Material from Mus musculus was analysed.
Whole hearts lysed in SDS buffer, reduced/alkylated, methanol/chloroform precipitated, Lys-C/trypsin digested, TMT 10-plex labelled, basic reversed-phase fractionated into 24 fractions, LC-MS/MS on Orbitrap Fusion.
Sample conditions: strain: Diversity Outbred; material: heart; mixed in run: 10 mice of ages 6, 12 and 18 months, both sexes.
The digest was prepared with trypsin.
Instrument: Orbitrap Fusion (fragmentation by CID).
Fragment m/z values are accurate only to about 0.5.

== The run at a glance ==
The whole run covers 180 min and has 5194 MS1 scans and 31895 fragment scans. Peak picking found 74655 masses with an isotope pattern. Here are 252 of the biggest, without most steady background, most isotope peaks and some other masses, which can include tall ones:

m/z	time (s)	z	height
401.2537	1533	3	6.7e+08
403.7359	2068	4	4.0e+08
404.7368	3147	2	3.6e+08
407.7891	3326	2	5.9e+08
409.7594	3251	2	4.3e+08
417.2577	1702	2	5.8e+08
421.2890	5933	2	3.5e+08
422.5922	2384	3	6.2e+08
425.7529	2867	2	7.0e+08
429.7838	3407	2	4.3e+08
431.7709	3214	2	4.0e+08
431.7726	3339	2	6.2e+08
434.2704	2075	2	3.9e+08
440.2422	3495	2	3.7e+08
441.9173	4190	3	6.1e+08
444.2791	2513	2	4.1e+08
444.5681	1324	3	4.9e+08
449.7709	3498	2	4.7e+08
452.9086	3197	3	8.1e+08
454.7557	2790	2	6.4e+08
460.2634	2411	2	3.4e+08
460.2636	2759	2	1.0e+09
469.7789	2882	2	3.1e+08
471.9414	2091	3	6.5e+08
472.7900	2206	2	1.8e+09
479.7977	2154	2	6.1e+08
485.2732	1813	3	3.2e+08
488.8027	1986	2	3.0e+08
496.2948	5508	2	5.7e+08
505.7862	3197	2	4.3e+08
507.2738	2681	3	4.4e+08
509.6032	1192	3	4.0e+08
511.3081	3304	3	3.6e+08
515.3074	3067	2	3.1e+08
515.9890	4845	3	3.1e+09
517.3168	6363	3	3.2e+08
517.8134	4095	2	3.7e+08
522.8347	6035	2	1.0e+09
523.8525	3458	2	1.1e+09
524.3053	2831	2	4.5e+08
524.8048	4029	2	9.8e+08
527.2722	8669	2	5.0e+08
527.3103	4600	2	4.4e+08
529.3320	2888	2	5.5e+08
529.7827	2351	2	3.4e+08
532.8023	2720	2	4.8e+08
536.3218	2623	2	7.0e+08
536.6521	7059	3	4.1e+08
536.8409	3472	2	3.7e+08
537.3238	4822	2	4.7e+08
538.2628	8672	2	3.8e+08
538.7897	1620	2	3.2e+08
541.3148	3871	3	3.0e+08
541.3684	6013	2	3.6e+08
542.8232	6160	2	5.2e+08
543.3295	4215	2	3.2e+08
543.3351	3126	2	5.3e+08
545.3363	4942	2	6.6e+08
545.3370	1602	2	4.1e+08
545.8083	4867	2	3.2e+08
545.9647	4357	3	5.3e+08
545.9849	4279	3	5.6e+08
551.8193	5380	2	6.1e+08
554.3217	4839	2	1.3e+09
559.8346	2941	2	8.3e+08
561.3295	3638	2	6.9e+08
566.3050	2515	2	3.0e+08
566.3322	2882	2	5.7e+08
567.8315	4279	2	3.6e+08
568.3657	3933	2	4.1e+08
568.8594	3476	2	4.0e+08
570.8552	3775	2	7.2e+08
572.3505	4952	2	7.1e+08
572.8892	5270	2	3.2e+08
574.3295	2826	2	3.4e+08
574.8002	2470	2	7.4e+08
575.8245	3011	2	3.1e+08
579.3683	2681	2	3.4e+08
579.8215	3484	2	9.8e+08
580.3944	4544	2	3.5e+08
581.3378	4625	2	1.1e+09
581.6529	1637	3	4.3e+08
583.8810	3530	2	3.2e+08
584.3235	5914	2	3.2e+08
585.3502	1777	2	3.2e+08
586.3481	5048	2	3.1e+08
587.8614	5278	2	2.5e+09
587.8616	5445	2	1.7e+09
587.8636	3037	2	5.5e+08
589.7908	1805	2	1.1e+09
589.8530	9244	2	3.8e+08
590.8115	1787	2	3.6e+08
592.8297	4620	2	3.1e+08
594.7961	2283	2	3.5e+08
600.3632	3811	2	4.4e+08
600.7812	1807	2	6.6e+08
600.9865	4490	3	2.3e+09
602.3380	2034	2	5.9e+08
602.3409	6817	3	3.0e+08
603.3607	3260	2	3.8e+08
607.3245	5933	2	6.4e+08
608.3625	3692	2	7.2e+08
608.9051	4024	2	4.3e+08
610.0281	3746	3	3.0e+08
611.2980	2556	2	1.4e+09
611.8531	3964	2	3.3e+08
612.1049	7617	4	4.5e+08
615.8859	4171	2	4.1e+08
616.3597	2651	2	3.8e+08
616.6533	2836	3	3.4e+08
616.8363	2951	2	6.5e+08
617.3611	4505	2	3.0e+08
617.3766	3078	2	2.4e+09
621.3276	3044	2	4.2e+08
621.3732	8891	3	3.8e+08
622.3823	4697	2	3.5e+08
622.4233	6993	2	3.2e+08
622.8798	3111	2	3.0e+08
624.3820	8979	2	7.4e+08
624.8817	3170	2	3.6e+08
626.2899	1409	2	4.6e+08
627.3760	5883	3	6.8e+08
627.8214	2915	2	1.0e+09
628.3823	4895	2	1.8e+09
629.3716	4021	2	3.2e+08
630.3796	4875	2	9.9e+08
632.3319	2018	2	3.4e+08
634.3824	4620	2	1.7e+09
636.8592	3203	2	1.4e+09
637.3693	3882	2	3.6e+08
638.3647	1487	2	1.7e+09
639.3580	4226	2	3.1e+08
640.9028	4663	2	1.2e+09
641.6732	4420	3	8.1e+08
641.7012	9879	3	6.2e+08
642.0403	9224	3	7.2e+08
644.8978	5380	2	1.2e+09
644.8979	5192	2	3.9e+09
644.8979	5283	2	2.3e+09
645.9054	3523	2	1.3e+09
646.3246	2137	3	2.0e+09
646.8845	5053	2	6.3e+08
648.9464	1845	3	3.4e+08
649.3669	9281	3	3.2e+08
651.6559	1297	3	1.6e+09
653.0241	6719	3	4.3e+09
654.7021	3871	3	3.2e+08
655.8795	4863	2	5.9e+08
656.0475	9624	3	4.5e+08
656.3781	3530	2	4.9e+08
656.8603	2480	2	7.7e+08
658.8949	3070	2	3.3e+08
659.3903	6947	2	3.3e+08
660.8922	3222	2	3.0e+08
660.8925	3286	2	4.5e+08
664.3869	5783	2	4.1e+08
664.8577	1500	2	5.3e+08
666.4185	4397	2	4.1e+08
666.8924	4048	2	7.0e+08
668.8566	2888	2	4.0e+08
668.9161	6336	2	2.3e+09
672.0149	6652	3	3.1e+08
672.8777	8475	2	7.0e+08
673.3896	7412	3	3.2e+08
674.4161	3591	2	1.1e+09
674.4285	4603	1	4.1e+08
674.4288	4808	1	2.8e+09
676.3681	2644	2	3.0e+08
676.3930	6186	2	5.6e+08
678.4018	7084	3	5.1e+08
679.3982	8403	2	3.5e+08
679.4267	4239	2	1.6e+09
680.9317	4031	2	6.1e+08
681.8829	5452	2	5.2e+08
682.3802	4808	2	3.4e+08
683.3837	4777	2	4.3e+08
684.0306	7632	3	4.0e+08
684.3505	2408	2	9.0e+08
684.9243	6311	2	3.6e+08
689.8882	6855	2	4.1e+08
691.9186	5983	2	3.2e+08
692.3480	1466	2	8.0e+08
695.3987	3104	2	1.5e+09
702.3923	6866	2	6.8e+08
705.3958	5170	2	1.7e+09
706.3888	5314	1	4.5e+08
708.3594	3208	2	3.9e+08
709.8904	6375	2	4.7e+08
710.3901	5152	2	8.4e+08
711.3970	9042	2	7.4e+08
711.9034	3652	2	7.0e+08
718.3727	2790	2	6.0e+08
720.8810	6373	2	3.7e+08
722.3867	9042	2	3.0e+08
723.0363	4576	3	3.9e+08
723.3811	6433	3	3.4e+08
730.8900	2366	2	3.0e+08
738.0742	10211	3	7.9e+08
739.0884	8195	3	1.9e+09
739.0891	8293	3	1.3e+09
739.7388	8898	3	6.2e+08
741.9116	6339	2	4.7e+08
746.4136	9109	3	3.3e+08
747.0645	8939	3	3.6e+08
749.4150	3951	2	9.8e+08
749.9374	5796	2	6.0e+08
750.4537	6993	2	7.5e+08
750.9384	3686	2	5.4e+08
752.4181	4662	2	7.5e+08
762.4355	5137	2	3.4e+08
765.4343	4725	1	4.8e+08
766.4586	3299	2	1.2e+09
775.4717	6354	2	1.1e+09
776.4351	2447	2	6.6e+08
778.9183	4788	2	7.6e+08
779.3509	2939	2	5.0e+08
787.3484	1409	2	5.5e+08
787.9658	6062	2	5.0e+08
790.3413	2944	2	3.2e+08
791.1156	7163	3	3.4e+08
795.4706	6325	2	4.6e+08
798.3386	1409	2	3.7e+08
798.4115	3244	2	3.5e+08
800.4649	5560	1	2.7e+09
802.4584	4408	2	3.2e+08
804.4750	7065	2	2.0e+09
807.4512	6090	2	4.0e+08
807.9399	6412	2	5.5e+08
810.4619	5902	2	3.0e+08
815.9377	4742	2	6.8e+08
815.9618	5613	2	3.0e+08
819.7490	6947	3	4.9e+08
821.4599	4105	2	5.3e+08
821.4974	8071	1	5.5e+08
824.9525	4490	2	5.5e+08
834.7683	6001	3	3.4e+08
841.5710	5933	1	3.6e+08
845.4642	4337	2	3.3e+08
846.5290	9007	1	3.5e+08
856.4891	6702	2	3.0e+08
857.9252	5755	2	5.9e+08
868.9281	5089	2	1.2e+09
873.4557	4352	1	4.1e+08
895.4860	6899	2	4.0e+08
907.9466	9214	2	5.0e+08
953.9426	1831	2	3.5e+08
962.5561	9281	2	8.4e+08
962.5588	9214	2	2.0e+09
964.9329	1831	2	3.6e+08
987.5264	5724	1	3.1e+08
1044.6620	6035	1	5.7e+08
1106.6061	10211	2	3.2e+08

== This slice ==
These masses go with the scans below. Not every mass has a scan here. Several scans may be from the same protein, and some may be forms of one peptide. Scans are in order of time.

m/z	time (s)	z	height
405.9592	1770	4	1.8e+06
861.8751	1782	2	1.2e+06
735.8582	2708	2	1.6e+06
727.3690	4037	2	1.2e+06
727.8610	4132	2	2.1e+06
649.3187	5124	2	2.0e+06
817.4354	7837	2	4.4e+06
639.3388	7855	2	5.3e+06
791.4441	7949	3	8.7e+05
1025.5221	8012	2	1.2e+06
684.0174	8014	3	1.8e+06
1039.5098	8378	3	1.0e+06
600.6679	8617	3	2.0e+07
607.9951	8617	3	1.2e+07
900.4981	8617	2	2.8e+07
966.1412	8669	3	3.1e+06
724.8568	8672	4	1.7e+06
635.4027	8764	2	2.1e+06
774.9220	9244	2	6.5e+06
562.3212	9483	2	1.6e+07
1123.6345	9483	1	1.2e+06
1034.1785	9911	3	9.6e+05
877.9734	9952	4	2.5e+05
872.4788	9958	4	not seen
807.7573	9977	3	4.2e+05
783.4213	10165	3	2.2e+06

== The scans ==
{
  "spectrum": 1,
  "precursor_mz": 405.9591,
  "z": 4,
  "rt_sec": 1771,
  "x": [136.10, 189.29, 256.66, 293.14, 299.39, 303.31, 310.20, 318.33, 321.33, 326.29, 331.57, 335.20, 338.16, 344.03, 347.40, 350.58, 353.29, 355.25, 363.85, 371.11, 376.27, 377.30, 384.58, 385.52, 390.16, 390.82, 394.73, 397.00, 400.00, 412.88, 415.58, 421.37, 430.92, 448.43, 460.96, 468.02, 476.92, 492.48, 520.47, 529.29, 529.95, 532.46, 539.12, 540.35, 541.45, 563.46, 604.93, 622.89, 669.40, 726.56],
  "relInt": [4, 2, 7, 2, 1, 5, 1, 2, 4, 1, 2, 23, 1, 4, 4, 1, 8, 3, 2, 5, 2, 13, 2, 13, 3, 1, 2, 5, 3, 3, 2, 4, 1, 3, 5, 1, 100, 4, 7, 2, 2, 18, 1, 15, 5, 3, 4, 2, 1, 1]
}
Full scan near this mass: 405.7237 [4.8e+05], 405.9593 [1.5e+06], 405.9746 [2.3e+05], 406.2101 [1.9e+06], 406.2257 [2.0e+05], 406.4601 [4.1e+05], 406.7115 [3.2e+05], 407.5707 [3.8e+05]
Peaks accounted for:
412.88 y_6++
448.43 y_7++ +A
476.92 y_8++ +G
377.30 b_1+ +(tmt)-M(ox)
540.35 b_2+ +Y
335.20 b_3++ +E
532.46 y_9-H2O++
136.10 Imm-Y
Sequence: (tmt)-M(ox)YEGAYHVLHR
Confidence: 90%

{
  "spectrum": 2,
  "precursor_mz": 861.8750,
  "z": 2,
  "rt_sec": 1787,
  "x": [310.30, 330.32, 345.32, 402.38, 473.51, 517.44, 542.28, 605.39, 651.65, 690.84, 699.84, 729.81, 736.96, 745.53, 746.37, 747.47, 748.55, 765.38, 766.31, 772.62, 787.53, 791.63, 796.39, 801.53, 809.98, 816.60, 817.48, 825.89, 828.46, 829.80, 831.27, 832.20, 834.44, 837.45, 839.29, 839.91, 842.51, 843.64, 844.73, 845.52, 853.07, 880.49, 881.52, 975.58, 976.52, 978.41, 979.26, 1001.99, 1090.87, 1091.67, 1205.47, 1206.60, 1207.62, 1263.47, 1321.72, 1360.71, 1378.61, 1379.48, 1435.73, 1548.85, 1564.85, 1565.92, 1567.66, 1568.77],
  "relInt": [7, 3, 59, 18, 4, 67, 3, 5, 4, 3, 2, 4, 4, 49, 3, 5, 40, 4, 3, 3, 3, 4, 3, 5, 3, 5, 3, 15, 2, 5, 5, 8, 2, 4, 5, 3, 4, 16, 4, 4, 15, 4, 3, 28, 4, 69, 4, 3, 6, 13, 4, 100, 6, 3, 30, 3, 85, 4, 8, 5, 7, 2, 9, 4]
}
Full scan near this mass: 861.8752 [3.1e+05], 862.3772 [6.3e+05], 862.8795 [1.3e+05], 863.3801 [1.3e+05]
Peaks accounted for:
345.32 y_3+ +GIR
517.44 y_5+ +GD
745.53 y_7+ +ID
975.58 y_9+ +DD
1321.72 y_12+ +AC(cam)D
402.38 b_2+ +(tmt)-GD
473.51 b_3+ +A
748.55 b_5+ +C(cam)D
978.41 b_7+ +DD
1091.67 b_8+ +I
1206.60 b_9+ +D
1378.61 b_11+ +GD
1435.73 b_12+ +G
1548.85 b_13+ +I
842.51 y_8-H2O+
843.64 y_8-NH3+
1360.71 b_11-H2O+
605.39 a_4+
853.07 prec-H2O++
746.37 y_7+ M+1
844.73 y_8-NH3+ M+1
976.52 y_9+ M+1
979.26 b_7+ M+1
1207.62 b_9+ M+1
1379.48 b_11+ M+1
Sequence: (tmt)-GDAC(cam)DDDIDGDGIR
Confidence: 99%

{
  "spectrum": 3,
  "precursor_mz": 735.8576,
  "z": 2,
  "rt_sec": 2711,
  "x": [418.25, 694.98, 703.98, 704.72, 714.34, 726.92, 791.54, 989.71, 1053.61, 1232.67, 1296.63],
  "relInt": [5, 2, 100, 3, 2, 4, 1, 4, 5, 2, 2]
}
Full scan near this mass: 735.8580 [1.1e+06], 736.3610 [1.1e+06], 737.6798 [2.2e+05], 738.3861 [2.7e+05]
Peaks accounted for:
418.25 y_3+ +QN(deam)R
791.54 b_5+
1053.61 b_7+ +M(ox)D
1296.63 b_9+ +QN(deam)
726.92 prec-H2O++
Sequence: (tmt)-EAFTIM(ox)DQN(deam)R
Confidence: 60%
Other possibilities: (tmt)-EAFTIM(ox)DQ(deam)NR [20%]

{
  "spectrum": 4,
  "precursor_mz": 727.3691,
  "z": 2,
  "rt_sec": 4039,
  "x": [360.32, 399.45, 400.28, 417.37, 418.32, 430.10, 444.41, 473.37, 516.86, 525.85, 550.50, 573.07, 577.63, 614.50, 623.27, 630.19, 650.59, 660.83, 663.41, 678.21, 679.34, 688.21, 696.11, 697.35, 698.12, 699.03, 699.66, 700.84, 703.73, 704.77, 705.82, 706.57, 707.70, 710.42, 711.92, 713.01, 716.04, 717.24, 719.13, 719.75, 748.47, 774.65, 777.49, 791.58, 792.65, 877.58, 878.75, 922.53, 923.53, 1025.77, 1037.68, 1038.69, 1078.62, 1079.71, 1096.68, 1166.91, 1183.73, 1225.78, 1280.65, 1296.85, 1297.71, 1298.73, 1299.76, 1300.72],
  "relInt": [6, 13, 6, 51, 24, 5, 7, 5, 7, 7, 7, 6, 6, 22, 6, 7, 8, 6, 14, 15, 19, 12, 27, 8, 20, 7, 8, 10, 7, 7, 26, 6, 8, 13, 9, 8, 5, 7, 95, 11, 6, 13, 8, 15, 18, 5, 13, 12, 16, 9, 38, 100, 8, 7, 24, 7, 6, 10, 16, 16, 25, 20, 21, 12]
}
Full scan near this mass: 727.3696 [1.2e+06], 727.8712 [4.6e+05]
Peaks accounted for:
417.37 y_3+ +QNR
663.41 y_5+ +MD
877.58 y_7+ +TI
791.58 b_5+
922.53 b_6+ +M
1037.68 b_7+ +D
1078.62 y_9-NH3+
650.59 a_4+
Sequence: (tmt)-EAFTIMDQNR
Confidence: 98%

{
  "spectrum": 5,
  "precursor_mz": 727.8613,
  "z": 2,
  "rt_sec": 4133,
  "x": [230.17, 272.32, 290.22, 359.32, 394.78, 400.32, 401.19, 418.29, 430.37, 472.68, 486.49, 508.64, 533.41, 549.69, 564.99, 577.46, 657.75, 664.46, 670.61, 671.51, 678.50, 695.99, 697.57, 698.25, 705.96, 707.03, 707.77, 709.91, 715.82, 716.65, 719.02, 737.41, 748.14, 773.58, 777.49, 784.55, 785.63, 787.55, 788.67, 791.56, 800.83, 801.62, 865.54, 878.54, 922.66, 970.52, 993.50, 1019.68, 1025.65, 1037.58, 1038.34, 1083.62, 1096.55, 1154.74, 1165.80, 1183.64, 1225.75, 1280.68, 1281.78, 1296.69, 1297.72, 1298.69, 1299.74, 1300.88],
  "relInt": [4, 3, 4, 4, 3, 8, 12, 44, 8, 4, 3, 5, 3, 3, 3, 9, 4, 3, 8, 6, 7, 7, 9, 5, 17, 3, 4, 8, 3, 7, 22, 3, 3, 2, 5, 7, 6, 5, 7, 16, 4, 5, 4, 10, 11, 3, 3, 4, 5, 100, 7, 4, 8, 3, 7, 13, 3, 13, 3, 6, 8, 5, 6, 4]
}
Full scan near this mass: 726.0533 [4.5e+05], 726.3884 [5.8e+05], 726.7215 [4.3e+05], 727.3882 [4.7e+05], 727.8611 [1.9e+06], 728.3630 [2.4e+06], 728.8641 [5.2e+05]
Relative to scan 4, this peptide measures about 0.98 Da heavier. The peaks in common include that scan's b_5+, b_6+ and b_7+.
Peaks accounted for:
290.22 y_2+ +N(deam)R
418.29 y_3+ +Q
533.41 y_4+ +D
664.46 y_5+ +M
777.49 y_6+ +I
878.54 y_7+ +T
1025.65 y_8+ +F
1096.55 y_9+ +A
359.32 b_1+ +(tmt)-E
430.37 b_2+ +A
577.46 b_3+ +F
678.50 b_4+ +T
791.56 b_5+ +I
922.66 b_6+ +M
1037.58 b_7+ +D
1165.80 b_8+ +Q
1280.68 b_9+ +N(deam)
272.32 y_2-H2O+
400.32 y_3-H2O+
401.19 y_3-NH3+
773.58 b_5-H2O+
1019.68 b_7-H2O+
719.02 prec-H2O++
1281.78 b_9+ M+1
Sequence: (tmt)-EAFTIMDQN(deam)R
Confidence: 95%

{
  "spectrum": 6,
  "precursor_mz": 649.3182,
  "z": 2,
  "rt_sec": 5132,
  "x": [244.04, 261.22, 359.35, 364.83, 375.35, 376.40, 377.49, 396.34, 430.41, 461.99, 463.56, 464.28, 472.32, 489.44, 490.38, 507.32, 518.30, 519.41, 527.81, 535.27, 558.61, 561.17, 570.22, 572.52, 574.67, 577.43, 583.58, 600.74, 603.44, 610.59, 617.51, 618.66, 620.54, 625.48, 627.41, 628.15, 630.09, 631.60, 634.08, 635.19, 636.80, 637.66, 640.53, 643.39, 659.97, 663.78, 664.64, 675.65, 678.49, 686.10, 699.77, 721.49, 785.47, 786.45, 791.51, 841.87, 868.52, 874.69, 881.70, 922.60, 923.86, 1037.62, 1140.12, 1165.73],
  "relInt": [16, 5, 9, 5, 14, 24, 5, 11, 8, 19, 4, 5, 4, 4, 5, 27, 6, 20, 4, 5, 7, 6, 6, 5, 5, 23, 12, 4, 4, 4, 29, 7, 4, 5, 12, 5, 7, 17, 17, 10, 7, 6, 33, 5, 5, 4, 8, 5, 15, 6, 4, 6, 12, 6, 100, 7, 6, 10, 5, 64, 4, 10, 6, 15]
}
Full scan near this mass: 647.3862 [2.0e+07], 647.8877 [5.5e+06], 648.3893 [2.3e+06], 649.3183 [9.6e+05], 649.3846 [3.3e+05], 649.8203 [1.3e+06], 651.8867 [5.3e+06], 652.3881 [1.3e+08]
Compared with scan 4, this peptide measures about 156.10 Da lighter. Recurring here: that scan's b_5+, b_6+ and b_7+. Moved by the same mass: that scan's y_3+ to 261.22 (y_2+ here), y_5+ to 507.32 (y_4+ here), y_7+ to 721.49 (y_6+ here).
Peaks accounted for:
261.22 y_2+ +QN
376.40 y_3+ +D
507.32 y_4+ +M
721.49 y_6+ +TI
868.52 y_7+ +F
359.35 b_1+ +(tmt)-E
430.41 b_2+ +A
577.43 b_3+ +F
678.49 b_4+ +T
791.51 b_5+ +I
922.60 b_6+ +M
1037.62 b_7+ +D
1165.73 b_8+ +Q
603.44 y_5-NH3+
640.53 prec-H2O++
377.49 y_3+ M+1
Sequence: (tmt)-EAFTIMDQN
Confidence: 99%

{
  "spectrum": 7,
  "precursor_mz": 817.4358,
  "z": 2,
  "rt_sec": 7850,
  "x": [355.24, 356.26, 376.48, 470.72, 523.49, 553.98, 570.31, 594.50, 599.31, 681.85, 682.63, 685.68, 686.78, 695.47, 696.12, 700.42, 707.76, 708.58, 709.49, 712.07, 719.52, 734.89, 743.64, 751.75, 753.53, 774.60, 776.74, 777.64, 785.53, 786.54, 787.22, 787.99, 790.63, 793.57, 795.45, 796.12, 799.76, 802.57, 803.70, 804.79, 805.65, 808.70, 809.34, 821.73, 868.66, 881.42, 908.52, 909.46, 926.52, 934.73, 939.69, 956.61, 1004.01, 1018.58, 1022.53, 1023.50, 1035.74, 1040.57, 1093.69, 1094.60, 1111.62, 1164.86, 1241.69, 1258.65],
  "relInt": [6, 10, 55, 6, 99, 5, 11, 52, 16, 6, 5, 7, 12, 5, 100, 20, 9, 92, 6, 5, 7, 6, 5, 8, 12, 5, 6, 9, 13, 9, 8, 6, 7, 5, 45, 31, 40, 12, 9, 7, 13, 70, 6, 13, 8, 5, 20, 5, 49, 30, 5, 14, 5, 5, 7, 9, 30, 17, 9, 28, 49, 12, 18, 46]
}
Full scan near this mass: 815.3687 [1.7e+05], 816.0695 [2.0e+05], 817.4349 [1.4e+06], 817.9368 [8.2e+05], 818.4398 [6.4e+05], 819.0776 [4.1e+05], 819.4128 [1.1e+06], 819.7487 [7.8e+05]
Peaks accounted for:
376.48 y_1+ +K(tmt)
523.49 y_2+ +F
594.50 y_3+ +A
708.58 y_4+ +N
821.73 y_5+ +L
934.73 y_6+ +I
1035.74 y_7+ +T
1164.86 y_8+ +E
696.12 y_10++ +PE
753.53 y_11++ +D
599.31 b_6+
700.42 b_7+ +T
926.52 b_9+ +IL
1040.57 b_10+ +N
1111.62 b_11+ +A
1258.65 b_12+ +F
795.45 b_8-H2O+
908.52 b_9-H2O+
1022.53 b_10-H2O+
1023.50 b_10-NH3+
1093.69 b_11-H2O+
1094.60 b_11-NH3+
1241.69 b_12-NH3+
808.70 prec-H2O++
709.49 y_4+ M+1
909.46 b_9-H2O+ M+1
Sequence: GADPEETILNAFK(tmt)
Confidence: 99%

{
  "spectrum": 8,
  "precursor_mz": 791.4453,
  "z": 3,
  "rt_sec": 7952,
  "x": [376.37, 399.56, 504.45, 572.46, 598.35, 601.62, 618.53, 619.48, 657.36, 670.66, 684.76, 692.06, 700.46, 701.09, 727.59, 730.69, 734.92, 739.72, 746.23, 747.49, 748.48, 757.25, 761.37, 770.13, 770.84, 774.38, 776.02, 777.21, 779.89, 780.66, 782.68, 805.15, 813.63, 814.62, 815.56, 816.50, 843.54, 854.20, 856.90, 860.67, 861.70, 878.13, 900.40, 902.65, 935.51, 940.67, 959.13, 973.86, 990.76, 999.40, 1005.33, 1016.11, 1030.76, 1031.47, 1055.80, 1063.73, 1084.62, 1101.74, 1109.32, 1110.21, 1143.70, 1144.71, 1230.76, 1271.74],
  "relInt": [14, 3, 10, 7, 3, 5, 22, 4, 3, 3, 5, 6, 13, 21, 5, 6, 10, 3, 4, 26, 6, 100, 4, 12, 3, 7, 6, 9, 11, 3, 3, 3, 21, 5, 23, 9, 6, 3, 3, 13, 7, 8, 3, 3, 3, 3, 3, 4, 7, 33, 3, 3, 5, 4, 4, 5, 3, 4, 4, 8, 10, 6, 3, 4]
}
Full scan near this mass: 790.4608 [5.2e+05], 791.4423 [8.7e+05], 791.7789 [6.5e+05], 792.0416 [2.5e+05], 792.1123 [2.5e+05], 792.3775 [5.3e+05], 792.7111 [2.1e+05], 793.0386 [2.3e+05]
Peaks accounted for:
376.37 y_1+ +K(tmt)
504.45 y_2+ +Q
618.53 y_3+ +N
747.49 y_4+ +E
860.67 y_5+ +L
1101.74 y_7+ +QL
779.89 y_11++
815.56 b_5+
902.65 b_6+ +S
1030.76 b_7+ +Q
1143.70 b_8+ +L
572.46 b_8++
1271.74 b_9+ +Q
700.46 b_10++ +Q
757.25 b_11++ +L
813.63 b_12++ +L
878.13 b_13++ +E
999.40 b_15++ +NQ
843.54 y_5-NH3+
619.48 y_3+ M+1
748.48 y_4+ M+1
816.50 b_5+ M+1
861.70 y_5+ M+1
1144.71 b_8+ M+1
Sequence: (tmt)-EQQTVSQLQQLLENQK(tmt)
Confidence: 99%

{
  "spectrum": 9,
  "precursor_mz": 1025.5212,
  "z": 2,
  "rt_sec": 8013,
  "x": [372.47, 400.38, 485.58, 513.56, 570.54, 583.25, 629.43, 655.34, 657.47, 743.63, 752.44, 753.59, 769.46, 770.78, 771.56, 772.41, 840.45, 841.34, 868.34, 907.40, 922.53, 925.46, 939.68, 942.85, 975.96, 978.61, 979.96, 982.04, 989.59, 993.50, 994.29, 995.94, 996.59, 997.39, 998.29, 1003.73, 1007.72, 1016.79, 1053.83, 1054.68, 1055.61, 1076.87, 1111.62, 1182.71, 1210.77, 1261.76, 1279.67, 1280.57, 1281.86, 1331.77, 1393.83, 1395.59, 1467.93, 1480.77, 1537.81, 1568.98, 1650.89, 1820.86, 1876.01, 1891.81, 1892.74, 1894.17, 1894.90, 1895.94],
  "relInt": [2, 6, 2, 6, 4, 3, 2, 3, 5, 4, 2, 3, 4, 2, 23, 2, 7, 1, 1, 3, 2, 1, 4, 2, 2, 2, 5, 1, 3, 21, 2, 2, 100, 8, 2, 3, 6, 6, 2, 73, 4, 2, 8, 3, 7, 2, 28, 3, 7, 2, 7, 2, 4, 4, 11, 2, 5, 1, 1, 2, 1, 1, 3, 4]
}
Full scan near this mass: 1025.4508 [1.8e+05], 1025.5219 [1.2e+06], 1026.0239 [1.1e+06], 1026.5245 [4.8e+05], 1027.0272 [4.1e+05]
Peaks accounted for:
769.46 y_5+
840.45 y_6+ +A
996.59 y_8+ +GV
1111.62 y_9+ +D
1279.67 y_11+ +PA
1393.83 y_12+ +N
1480.77 y_13+ +S
1537.81 y_14+ +G
1650.89 y_15+ +L
400.38 b_2+ +(tmt)-GL
513.56 b_3+ +L
570.54 b_4+ +G
657.47 b_5+ +S
771.56 b_6+ +N
939.68 b_8+ +PA
1054.68 b_9+ +D
1210.77 b_11+ +GV
1281.86 b_12+ +A
1467.93 b_13+ +W
1568.98 b_14+ +T
1876.01 b_16+ +C(cam)F
752.44 y_5-NH3+
978.61 y_8-H2O+
1261.76 y_11-H2O+
753.59 b_6-H2O+
629.43 a_5+
743.63 a_6+
1016.79 prec-H2O++
772.41 b_6+ M+1
841.34 y_6+ M+1
1055.61 b_9+ M+1
1280.57 y_11+ M+1
Sequence: (tmt)-GLLGSNPADGVAWTC(cam)FR
Confidence: 99%

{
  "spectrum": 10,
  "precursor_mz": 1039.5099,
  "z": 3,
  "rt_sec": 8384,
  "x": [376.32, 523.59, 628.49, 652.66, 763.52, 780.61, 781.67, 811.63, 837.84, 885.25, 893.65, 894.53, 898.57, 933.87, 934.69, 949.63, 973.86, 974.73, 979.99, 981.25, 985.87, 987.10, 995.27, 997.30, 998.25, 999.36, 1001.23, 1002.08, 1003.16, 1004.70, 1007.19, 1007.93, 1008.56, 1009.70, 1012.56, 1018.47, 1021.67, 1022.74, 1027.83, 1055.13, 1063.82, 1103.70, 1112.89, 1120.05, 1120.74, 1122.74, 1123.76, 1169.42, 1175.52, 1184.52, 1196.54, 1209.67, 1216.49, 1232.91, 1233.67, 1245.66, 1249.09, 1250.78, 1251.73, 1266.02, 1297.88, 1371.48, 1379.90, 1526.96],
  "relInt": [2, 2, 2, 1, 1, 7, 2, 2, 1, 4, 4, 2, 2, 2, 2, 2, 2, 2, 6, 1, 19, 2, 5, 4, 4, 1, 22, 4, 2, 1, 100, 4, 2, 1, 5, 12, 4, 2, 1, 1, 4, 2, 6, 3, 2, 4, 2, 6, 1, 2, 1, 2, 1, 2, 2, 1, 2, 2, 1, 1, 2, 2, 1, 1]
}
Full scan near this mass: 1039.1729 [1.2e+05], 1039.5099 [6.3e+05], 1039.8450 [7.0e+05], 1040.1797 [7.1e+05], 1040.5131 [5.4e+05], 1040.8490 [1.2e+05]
Peaks accounted for:
376.32 y_1+ +K(tmt)
780.61 y_4+ +QEF
893.65 y_5+ +I
1021.67 y_6+ +Q
1122.74 y_7+ +T
1250.78 y_8+ +Q
628.49 b_3+ +(tmt)-RIE
1169.42 b_18++
1297.88 b_20++ +QE
995.27 y_14-H2O++
811.63 b_6-H3PO4+
898.57 b_7-H3PO4+
1012.56 b_8-H3PO4+
885.25 b_14-H3PO4++
1063.82 b_17-H3PO4++
1120.05 b_18-H3PO4++
1249.09 b_20-H3PO4++
1007.19 prec-H3PO4+++
781.67 y_4+ M+1
894.53 y_5+ M+1
1022.74 y_6+ M+1
1123.76 y_7+ M+1
1251.73 y_8+ M+1
Sequence: (tmt)-RIEGGS(ph)SNVFSM(ox)FEQTQIQEFK(tmt)
Confidence: 40%
Other possibilities: (tmt)-RIEGGSS(ph)NVFSM(ox)FEQTQIQEFK(tmt) [40%]; (tmt)-RIEGGSSNVFS(ph)M(ox)FEQTQIQEFK(tmt) [10%]

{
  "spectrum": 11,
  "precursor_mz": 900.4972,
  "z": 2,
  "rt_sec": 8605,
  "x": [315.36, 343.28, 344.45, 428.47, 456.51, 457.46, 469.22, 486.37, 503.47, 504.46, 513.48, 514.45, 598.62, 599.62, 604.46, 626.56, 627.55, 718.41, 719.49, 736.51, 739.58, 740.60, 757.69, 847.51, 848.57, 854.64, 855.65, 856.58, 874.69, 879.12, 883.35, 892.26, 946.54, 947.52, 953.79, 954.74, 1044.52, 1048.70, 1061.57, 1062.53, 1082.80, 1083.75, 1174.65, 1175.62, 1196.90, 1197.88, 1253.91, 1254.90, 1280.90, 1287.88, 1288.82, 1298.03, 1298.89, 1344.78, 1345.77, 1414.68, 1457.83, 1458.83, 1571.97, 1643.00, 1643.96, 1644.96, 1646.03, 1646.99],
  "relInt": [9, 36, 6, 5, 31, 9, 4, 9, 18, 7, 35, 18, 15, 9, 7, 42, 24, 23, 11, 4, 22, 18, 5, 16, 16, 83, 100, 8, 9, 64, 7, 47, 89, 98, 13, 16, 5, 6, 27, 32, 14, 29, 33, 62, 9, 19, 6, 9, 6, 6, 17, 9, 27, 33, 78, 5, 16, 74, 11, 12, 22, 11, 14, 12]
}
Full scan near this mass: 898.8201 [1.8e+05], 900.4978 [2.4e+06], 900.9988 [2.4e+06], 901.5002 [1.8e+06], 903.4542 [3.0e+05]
Peaks accounted for:
503.47 y_4+
604.46 y_5+ +T
718.41 y_6+ +N
847.51 y_7+ +E
946.54 y_8+ +V
1061.57 y_9+ +D
1174.65 y_10+ +L
1287.88 y_11+ +I
1344.78 y_12+ +G
1457.83 y_13+ +L
343.28 b_1+ +(tmt)-L
456.51 b_2+ +L
513.48 b_3+ +G
626.56 b_4+ +I
739.58 b_5+ +L
854.64 b_6+ +D
953.79 b_7+ +V
1082.80 b_8+ +E
1196.90 b_9+ +N
486.37 y_4-NH3+
1044.52 y_9-NH3+
1280.90 b_10-NH3+
315.36 a_1+
428.47 a_2+
598.62 a_4+
457.46 b_2+ M+1
504.46 y_4+ M+1
719.49 y_6+ M+1
Sequence: (tmt)-LLGILDVENTPC(cam)AR
Confidence: 99%

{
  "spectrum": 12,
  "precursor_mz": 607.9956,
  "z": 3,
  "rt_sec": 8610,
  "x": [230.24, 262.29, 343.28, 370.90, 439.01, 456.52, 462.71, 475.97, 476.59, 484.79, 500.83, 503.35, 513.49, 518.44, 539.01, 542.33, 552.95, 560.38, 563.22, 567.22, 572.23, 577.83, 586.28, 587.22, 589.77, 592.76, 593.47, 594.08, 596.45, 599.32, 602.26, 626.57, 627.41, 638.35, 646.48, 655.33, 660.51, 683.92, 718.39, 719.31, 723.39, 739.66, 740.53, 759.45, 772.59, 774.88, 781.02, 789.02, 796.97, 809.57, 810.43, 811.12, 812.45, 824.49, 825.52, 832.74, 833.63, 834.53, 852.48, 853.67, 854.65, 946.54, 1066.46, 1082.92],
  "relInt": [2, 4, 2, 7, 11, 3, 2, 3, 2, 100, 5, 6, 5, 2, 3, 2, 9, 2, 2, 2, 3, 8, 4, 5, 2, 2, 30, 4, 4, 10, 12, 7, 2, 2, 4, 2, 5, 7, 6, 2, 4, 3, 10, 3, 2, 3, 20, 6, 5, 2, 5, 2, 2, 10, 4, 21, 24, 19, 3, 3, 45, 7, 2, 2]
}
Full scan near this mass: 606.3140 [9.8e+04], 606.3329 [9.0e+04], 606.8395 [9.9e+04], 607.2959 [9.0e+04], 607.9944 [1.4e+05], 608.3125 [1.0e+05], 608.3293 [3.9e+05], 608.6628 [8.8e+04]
Peaks accounted for: none made
Sequence: no confident match

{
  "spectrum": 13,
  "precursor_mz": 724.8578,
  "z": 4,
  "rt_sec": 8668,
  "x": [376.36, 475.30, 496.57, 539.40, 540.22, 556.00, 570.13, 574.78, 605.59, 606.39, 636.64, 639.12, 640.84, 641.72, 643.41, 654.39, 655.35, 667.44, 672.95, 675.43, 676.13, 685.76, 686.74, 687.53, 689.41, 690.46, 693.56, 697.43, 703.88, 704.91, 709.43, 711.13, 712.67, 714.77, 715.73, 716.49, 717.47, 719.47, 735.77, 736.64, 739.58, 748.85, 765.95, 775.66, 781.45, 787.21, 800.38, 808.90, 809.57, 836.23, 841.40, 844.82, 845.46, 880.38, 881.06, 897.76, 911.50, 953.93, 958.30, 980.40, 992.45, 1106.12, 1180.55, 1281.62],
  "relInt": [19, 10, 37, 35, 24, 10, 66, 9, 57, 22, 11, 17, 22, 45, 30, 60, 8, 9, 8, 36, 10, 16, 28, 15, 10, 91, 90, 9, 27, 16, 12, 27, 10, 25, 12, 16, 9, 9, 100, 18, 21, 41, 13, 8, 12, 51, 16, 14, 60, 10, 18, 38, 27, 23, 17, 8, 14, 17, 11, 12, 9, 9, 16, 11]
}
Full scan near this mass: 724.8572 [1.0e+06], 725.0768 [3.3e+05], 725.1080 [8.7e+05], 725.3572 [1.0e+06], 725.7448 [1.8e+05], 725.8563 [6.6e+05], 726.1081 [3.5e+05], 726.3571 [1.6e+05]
Peaks accounted for:
376.36 y_1+ +K(tmt)
539.40 y_2+ +Y
654.39 y_3+ +D
686.74 y_10++
735.77 y_11++ +P
808.90 y_12++ +F
844.82 y_13++ +A
953.93 y_15++ +FA
716.49 b_4+
714.77 b_10++
570.13 y_8++ or b_7++
880.38 y_14++ or b_13++
655.35 y_3+ M+1
717.47 b_4+ M+1
Sequence: (tmt)-EEIDQM(ox)FAAFPPDVTGNLDYK(tmt) with a sodium ion in place of a proton (+21.982 Da); the site is not settled
Confidence: 90%

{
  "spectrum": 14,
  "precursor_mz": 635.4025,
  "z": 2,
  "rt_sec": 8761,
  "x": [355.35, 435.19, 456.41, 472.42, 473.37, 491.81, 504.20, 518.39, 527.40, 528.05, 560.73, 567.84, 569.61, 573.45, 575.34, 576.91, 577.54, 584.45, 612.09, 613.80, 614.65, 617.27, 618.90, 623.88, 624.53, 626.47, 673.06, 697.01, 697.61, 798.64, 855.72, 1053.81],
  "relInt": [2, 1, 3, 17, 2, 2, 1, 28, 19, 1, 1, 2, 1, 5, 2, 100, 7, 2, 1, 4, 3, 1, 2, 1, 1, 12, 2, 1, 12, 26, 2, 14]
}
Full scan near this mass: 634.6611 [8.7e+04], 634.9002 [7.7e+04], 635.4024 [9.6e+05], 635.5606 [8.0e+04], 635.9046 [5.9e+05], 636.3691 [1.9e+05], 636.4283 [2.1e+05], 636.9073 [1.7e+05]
Peaks accounted for:
472.42 y_5+
573.45 y_6+ +T
697.61 b_4+
798.64 b_5+ +T
1053.81 b_8+ +PSA
626.47 prec-H2O++
473.37 y_5+ M+1
Sequence: (tmt)-QLLLTPSAVV
Confidence: 85%

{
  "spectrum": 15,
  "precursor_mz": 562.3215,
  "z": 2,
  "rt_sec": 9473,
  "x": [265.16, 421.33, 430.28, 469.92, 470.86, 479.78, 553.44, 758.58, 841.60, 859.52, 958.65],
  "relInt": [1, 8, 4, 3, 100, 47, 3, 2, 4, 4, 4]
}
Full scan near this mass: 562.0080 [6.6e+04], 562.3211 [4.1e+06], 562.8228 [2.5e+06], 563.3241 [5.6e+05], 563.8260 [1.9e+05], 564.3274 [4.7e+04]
Peaks accounted for:
265.16 y_2+ +VF
758.58 b_5+
859.52 b_6+ +T
958.65 b_7+ +V
841.60 b_6-H2O+
553.44 prec-H2O++
Sequence: (tmt)-GPINFTVF
Confidence: 90%

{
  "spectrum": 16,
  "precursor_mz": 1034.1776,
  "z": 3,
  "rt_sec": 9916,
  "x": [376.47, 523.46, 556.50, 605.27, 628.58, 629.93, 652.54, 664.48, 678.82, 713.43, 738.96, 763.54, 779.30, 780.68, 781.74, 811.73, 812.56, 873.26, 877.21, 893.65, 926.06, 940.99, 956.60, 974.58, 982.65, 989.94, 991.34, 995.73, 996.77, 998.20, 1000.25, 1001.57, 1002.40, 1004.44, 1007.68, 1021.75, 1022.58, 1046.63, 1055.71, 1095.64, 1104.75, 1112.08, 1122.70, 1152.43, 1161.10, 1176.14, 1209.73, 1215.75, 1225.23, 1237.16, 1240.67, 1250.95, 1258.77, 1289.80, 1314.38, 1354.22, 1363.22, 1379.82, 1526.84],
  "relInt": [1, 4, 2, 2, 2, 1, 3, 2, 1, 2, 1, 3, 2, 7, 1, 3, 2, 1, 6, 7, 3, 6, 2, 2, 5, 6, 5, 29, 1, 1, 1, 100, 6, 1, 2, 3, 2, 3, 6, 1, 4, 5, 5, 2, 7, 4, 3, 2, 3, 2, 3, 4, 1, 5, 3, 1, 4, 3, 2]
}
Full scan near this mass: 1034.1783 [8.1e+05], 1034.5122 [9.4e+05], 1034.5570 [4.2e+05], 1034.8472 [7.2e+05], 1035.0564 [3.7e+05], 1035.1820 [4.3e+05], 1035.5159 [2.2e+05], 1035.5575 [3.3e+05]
Peaks accounted for:
523.46 y_2+ +FK(tmt)
652.54 y_3+ +E
780.68 y_4+ +Q
893.65 y_5+ +I
1021.75 y_6+ +Q
1122.70 y_7+ +T
1250.95 y_8+ +Q
1379.82 y_9+ +E
995.73 y_14++
1237.16 y_19++
1209.73 b_9+
926.06 b_14++
1161.10 b_18++
1225.23 b_19++ +Q
1289.80 b_20++ +E
1363.22 b_21++ +F
763.54 y_4-NH3+
1258.77 b_10-H3PO4+
877.21 b_14-H3PO4++
940.99 b_15-H3PO4++
1055.71 b_17-H3PO4++
1112.08 b_18-H3PO4++
1176.14 b_19-H3PO4++
1240.67 b_20-H3PO4++
1314.38 b_21-H3PO4++
1001.57 prec-H3PO4+++
781.74 y_4+ M+1
1022.58 y_6+ M+1
Sequence: (tmt)-RIEGGS(ph)SNVFSMFEQTQIQEFK(tmt)
Confidence: 50%
Other possibilities: (tmt)-RIEGGSS(ph)NVFSMFEQTQIQEFK(tmt) [45%]

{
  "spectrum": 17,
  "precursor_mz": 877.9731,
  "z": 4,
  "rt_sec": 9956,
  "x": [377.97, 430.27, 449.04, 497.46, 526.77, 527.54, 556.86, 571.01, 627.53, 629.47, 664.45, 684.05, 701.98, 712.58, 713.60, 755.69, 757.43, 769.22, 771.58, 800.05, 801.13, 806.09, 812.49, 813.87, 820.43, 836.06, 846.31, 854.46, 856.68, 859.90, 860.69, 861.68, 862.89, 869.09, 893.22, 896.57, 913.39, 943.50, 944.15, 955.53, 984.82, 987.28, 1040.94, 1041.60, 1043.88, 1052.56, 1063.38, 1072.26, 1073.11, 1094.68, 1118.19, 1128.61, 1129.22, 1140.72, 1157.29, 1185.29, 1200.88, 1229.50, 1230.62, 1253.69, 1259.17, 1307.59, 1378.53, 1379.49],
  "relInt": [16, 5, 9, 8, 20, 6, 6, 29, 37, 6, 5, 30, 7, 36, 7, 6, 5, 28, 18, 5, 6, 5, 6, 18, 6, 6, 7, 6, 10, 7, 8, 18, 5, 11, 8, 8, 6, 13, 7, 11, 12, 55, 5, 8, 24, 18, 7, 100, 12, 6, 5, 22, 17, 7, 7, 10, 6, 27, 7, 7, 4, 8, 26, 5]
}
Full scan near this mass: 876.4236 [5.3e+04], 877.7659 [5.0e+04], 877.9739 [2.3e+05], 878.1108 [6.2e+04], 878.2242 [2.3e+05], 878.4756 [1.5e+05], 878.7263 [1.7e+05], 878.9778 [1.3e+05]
Peaks accounted for: none made
Sequence: unknown

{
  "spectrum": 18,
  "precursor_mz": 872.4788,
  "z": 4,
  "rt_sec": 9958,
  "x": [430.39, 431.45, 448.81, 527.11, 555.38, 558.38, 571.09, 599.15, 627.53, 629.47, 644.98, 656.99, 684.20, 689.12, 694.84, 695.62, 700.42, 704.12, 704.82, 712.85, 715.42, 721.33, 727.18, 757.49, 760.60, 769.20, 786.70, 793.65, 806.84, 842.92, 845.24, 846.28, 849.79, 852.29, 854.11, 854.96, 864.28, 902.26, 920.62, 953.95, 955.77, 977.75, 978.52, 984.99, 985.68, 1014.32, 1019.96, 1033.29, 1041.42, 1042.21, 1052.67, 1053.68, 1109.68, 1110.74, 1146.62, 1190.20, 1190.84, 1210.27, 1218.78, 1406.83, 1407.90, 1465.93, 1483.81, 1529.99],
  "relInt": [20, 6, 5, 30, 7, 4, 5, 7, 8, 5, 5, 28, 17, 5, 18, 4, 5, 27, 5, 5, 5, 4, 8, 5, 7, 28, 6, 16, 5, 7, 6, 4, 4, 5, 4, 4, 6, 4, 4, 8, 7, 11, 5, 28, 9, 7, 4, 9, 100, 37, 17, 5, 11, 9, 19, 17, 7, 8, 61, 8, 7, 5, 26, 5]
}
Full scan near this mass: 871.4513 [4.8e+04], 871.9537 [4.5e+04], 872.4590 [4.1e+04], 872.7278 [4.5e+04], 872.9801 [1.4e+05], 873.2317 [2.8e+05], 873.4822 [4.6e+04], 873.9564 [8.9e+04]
Peaks accounted for:
430.39 y_4+
558.38 y_5+ +Q
629.47 y_6+ +A
700.42 y_7+ +A
757.49 y_8+ +G
955.77 y_10+ +PT
1052.67 y_11+ +P
527.11 y_11++
1109.68 y_12+ +G
555.38 y_12++
1406.83 y_15+ +PLS
704.12 y_15++
760.60 y_16++ +L
448.81 b_7++
571.09 b_9++ +PF
627.53 b_10++ +L
684.20 b_11++ +L
769.20 b_13++ +GL
984.99 b_17++
1041.42 b_18++ +L
1146.62 b_20++ +PL
431.45 y_4+ M+1
1053.68 y_11+ M+1
1110.74 y_12+ M+1
1407.90 y_15+ M+1
Sequence: (tmt)-VRGPDAAPFLLGLSTNELPLSGPPTGAAQPSAR
Confidence: 99%

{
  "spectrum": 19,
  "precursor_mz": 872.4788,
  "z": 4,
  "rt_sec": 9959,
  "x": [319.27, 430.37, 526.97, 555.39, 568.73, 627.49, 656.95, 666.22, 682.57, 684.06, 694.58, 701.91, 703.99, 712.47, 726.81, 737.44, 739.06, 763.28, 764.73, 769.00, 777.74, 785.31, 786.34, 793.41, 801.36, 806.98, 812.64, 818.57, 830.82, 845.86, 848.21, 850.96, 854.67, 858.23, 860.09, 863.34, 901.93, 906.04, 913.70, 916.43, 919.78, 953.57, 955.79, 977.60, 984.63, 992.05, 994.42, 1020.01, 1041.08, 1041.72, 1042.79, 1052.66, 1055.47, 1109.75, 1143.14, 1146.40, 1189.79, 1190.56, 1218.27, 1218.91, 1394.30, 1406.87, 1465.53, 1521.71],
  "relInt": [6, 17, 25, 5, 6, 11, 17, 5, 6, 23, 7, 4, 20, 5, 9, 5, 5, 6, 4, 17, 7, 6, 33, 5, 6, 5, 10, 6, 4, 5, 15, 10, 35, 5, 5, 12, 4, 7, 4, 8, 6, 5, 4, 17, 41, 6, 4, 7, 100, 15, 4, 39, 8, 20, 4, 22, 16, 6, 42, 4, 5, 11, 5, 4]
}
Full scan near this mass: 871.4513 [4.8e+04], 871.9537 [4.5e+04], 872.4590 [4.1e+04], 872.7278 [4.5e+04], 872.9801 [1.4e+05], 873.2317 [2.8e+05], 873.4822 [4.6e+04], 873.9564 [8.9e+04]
Same precursor as scan 18 and at about the same time. Shared peaks include that scan's y_4+, y_10+, y_11+, y_11++, y_12+, y_12++, y_15+ and y_15++.
Peaks accounted for:
430.37 y_4+
955.79 y_10+
1052.66 y_11+ +P
526.97 y_11++
1109.75 y_12+ +G
555.39 y_12++
1406.87 y_15+ +PLS
703.99 y_15++
627.49 b_10++
684.06 b_11++ +L
712.47 b_12++ +G
769.00 b_13++ +L
812.64 b_14++ +S
863.34 b_15++ +T
984.63 b_17++ +NE
1041.08 b_18++ +L
1146.40 b_20++ +PL
1189.79 b_21++ +S
1218.27 b_22++ +G
1394.30 b_26++
1465.53 b_28++ +AA
682.57 y_7-H2O+
737.44 b_5-NH3+
Sequence: (tmt)-VRGPDAAPFLLGLSTNELPLSGPPTGAAQPSAR
Confidence: 99%

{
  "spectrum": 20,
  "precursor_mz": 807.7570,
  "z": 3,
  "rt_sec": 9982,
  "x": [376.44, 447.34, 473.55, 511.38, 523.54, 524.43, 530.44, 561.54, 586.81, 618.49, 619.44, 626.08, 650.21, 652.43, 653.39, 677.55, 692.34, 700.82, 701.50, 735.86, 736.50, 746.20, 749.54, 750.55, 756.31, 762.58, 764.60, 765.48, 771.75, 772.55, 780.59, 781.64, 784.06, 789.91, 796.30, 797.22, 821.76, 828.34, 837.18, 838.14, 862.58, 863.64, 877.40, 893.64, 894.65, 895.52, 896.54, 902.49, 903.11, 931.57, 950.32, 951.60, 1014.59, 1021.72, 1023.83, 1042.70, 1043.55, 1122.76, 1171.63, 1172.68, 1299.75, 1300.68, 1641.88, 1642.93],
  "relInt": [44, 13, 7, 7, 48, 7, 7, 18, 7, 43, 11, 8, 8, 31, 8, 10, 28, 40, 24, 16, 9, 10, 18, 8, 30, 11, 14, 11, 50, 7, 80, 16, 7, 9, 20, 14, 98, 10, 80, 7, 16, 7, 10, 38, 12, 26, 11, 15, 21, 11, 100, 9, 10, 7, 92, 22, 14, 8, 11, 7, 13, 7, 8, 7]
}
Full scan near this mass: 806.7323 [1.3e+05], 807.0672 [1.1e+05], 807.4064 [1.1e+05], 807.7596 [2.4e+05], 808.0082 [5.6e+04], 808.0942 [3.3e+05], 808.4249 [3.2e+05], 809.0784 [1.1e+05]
Peaks accounted for:
376.44 y_1+ +K(tmt)
523.54 y_2+ +F
652.43 y_3+ +E
780.59 y_4+ +Q
893.64 y_5+ +I
447.34 y_5++
1021.72 y_6+ +Q
511.38 y_6++
1122.76 y_7+ +T
626.08 y_8++ +Q
530.44 b_3+ +(tmt)-SNV
677.55 b_4+ +F
764.60 b_5+ +S
895.52 b_6+ +M
1042.70 b_7+ +F
1171.63 b_8+ +E
1299.75 b_9+ +Q
700.82 b_10++ +T
1641.88 b_12+ +QI
821.76 b_12++
950.32 b_14++ +QE
1023.83 b_15++ +F
762.58 y_4-H2O+
756.31 b_11-H2O++
736.50 a_5+
1014.59 b_15-H2O++ or a_7+
524.43 y_2+ M+1
653.39 y_3+ M+1
781.64 y_4+ M+1
894.65 y_5+ M+1
896.54 b_6+ M+1
1043.55 b_7+ M+1
1172.68 b_8+ M+1
1300.68 b_9+ M+1
1642.93 b_12+ M+1
Sequence: (tmt)-SNVFSMFEQTQIQEFK(tmt)
Confidence: 99%

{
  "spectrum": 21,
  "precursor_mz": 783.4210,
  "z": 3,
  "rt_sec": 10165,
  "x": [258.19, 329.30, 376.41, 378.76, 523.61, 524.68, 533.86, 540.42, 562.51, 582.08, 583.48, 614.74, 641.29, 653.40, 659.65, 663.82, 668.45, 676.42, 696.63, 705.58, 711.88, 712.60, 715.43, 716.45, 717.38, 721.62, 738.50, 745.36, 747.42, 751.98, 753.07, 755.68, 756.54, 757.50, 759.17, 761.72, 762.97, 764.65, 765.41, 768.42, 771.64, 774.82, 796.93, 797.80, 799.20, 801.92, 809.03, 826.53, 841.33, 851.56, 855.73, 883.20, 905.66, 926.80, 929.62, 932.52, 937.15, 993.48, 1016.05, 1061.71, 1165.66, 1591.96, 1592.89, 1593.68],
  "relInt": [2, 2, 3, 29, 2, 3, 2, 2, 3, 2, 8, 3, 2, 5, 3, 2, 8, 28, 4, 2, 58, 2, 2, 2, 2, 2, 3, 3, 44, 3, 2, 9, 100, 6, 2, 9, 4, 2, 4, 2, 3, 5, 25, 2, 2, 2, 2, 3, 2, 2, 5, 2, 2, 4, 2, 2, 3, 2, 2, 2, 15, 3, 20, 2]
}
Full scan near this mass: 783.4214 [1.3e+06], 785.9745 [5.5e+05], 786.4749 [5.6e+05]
Peaks accounted for:
376.41 y_1+ +K(tmt)
562.51 y_2+ +W
659.65 y_3+ +P
756.54 y_4+ +P
378.76 y_4++
855.73 y_5+ +V
926.80 y_6+ +A
540.42 b_2+ +(tmt)-YF
668.45 b_3+ +Q
765.41 b_4+ +P
1165.66 b_8+
676.42 b_9++ +W
711.88 b_10++ +A
747.42 b_11++ +A
1592.89 b_12+ +V
796.93 b_12++
757.50 y_4+ M+1
Sequence: (tmt)-YFQPGDEVWAAVPPWK(tmt)
Confidence: 99%

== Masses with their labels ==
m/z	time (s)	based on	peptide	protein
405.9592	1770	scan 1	(tmt)-M(ox)YEGAYHVLHR	Mgll
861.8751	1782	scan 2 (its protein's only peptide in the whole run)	(tmt)-GDAC(cam)DDDIDGDGIR	Comp (rests on one peptide)
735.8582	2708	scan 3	(tmt)-EAFTIM(ox)DQN(deam)R (uncertain)	Myl2 (or a close relative), if the peptide is right
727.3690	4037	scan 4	(tmt)-EAFTIMDQNR	Myl2 (or a close relative)
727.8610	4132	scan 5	(tmt)-EAFTIMDQN(deam)R	Myl2 (or a close relative)
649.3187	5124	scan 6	(tmt)-EAFTIMDQN	Myl2 (or a close relative)
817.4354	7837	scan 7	GADPEETILNAFK(tmt)	Myl2
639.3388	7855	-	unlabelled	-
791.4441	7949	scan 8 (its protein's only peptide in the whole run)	(tmt)-EQQTVSQLQQLLENQK(tmt)	Uaca (rests on one peptide)
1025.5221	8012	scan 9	(tmt)-GLLGSNPADGVAWTC(cam)FR	Iba57
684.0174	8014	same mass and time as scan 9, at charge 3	(tmt)-GLLGSNPADGVAWTC(cam)FR	Iba57
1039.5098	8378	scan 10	(tmt)-RIEGGS(ph)SNVFSM(ox)FEQTQIQEFK(tmt) (site uncertain)	Myl2
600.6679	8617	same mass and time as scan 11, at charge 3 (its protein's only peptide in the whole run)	(tmt)-LLGILDVENTPC(cam)AR	Cox20 (rests on one peptide)
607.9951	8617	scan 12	unlabelled	-
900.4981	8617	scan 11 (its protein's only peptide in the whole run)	(tmt)-LLGILDVENTPC(cam)AR	Cox20 (rests on one peptide)
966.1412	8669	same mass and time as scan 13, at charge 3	(tmt)-EEIDQM(ox)FAAFPPDVTGNLDYK(tmt) and a sodium ion in place of a proton (+21.982 Da), position not fixed by the fragments	Myl2
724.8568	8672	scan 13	(tmt)-EEIDQM(ox)FAAFPPDVTGNLDYK(tmt) with a sodium ion in place of a proton (+21.982 Da); the site is not settled	Myl2
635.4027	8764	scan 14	(tmt)-QLLLTPSAVV	Myo1c
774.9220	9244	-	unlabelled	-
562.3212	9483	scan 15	(tmt)-GPINFTVF	Myl2 (or a close relative)
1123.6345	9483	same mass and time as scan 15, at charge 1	(tmt)-GPINFTVF	Myl2 (or a close relative)
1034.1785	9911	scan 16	(tmt)-RIEGGS(ph)SNVFSMFEQTQIQEFK(tmt) (site uncertain)	Myl2
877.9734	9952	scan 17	unlabelled	-
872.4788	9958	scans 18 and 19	(tmt)-VRGPDAAPFLLGLSTNELPLSGPPTGAAQPSAR	Iba57
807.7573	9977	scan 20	(tmt)-SNVFSMFEQTQIQEFK(tmt)	Myl2
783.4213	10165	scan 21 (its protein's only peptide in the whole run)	(tmt)-YFQPGDEVWAAVPPWK(tmt)	Rtn4ip1 (rests on one peptide)

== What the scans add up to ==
- Scans 4, 5, 6, 7, 10, 13, 15, 16 and 20: 7 peptides of Myosin regulatory light chain 2, ventricular/cardiac muscle isoform (Myl2, P51667). These scans cover residues 9-40, 75-82, 92-104 and 133-153 of its 166 residues. 3 of the peptides could also come from a close relative. Scan 3 may belong here too.
- Scans 9, 18 and 19: 2 peptides of Iron-sulfur cluster assembly factor IBA57, mitochondrial (Iba57, Q8CAK1). These scans cover residues 36-52 and 61-93 of its 358 residues.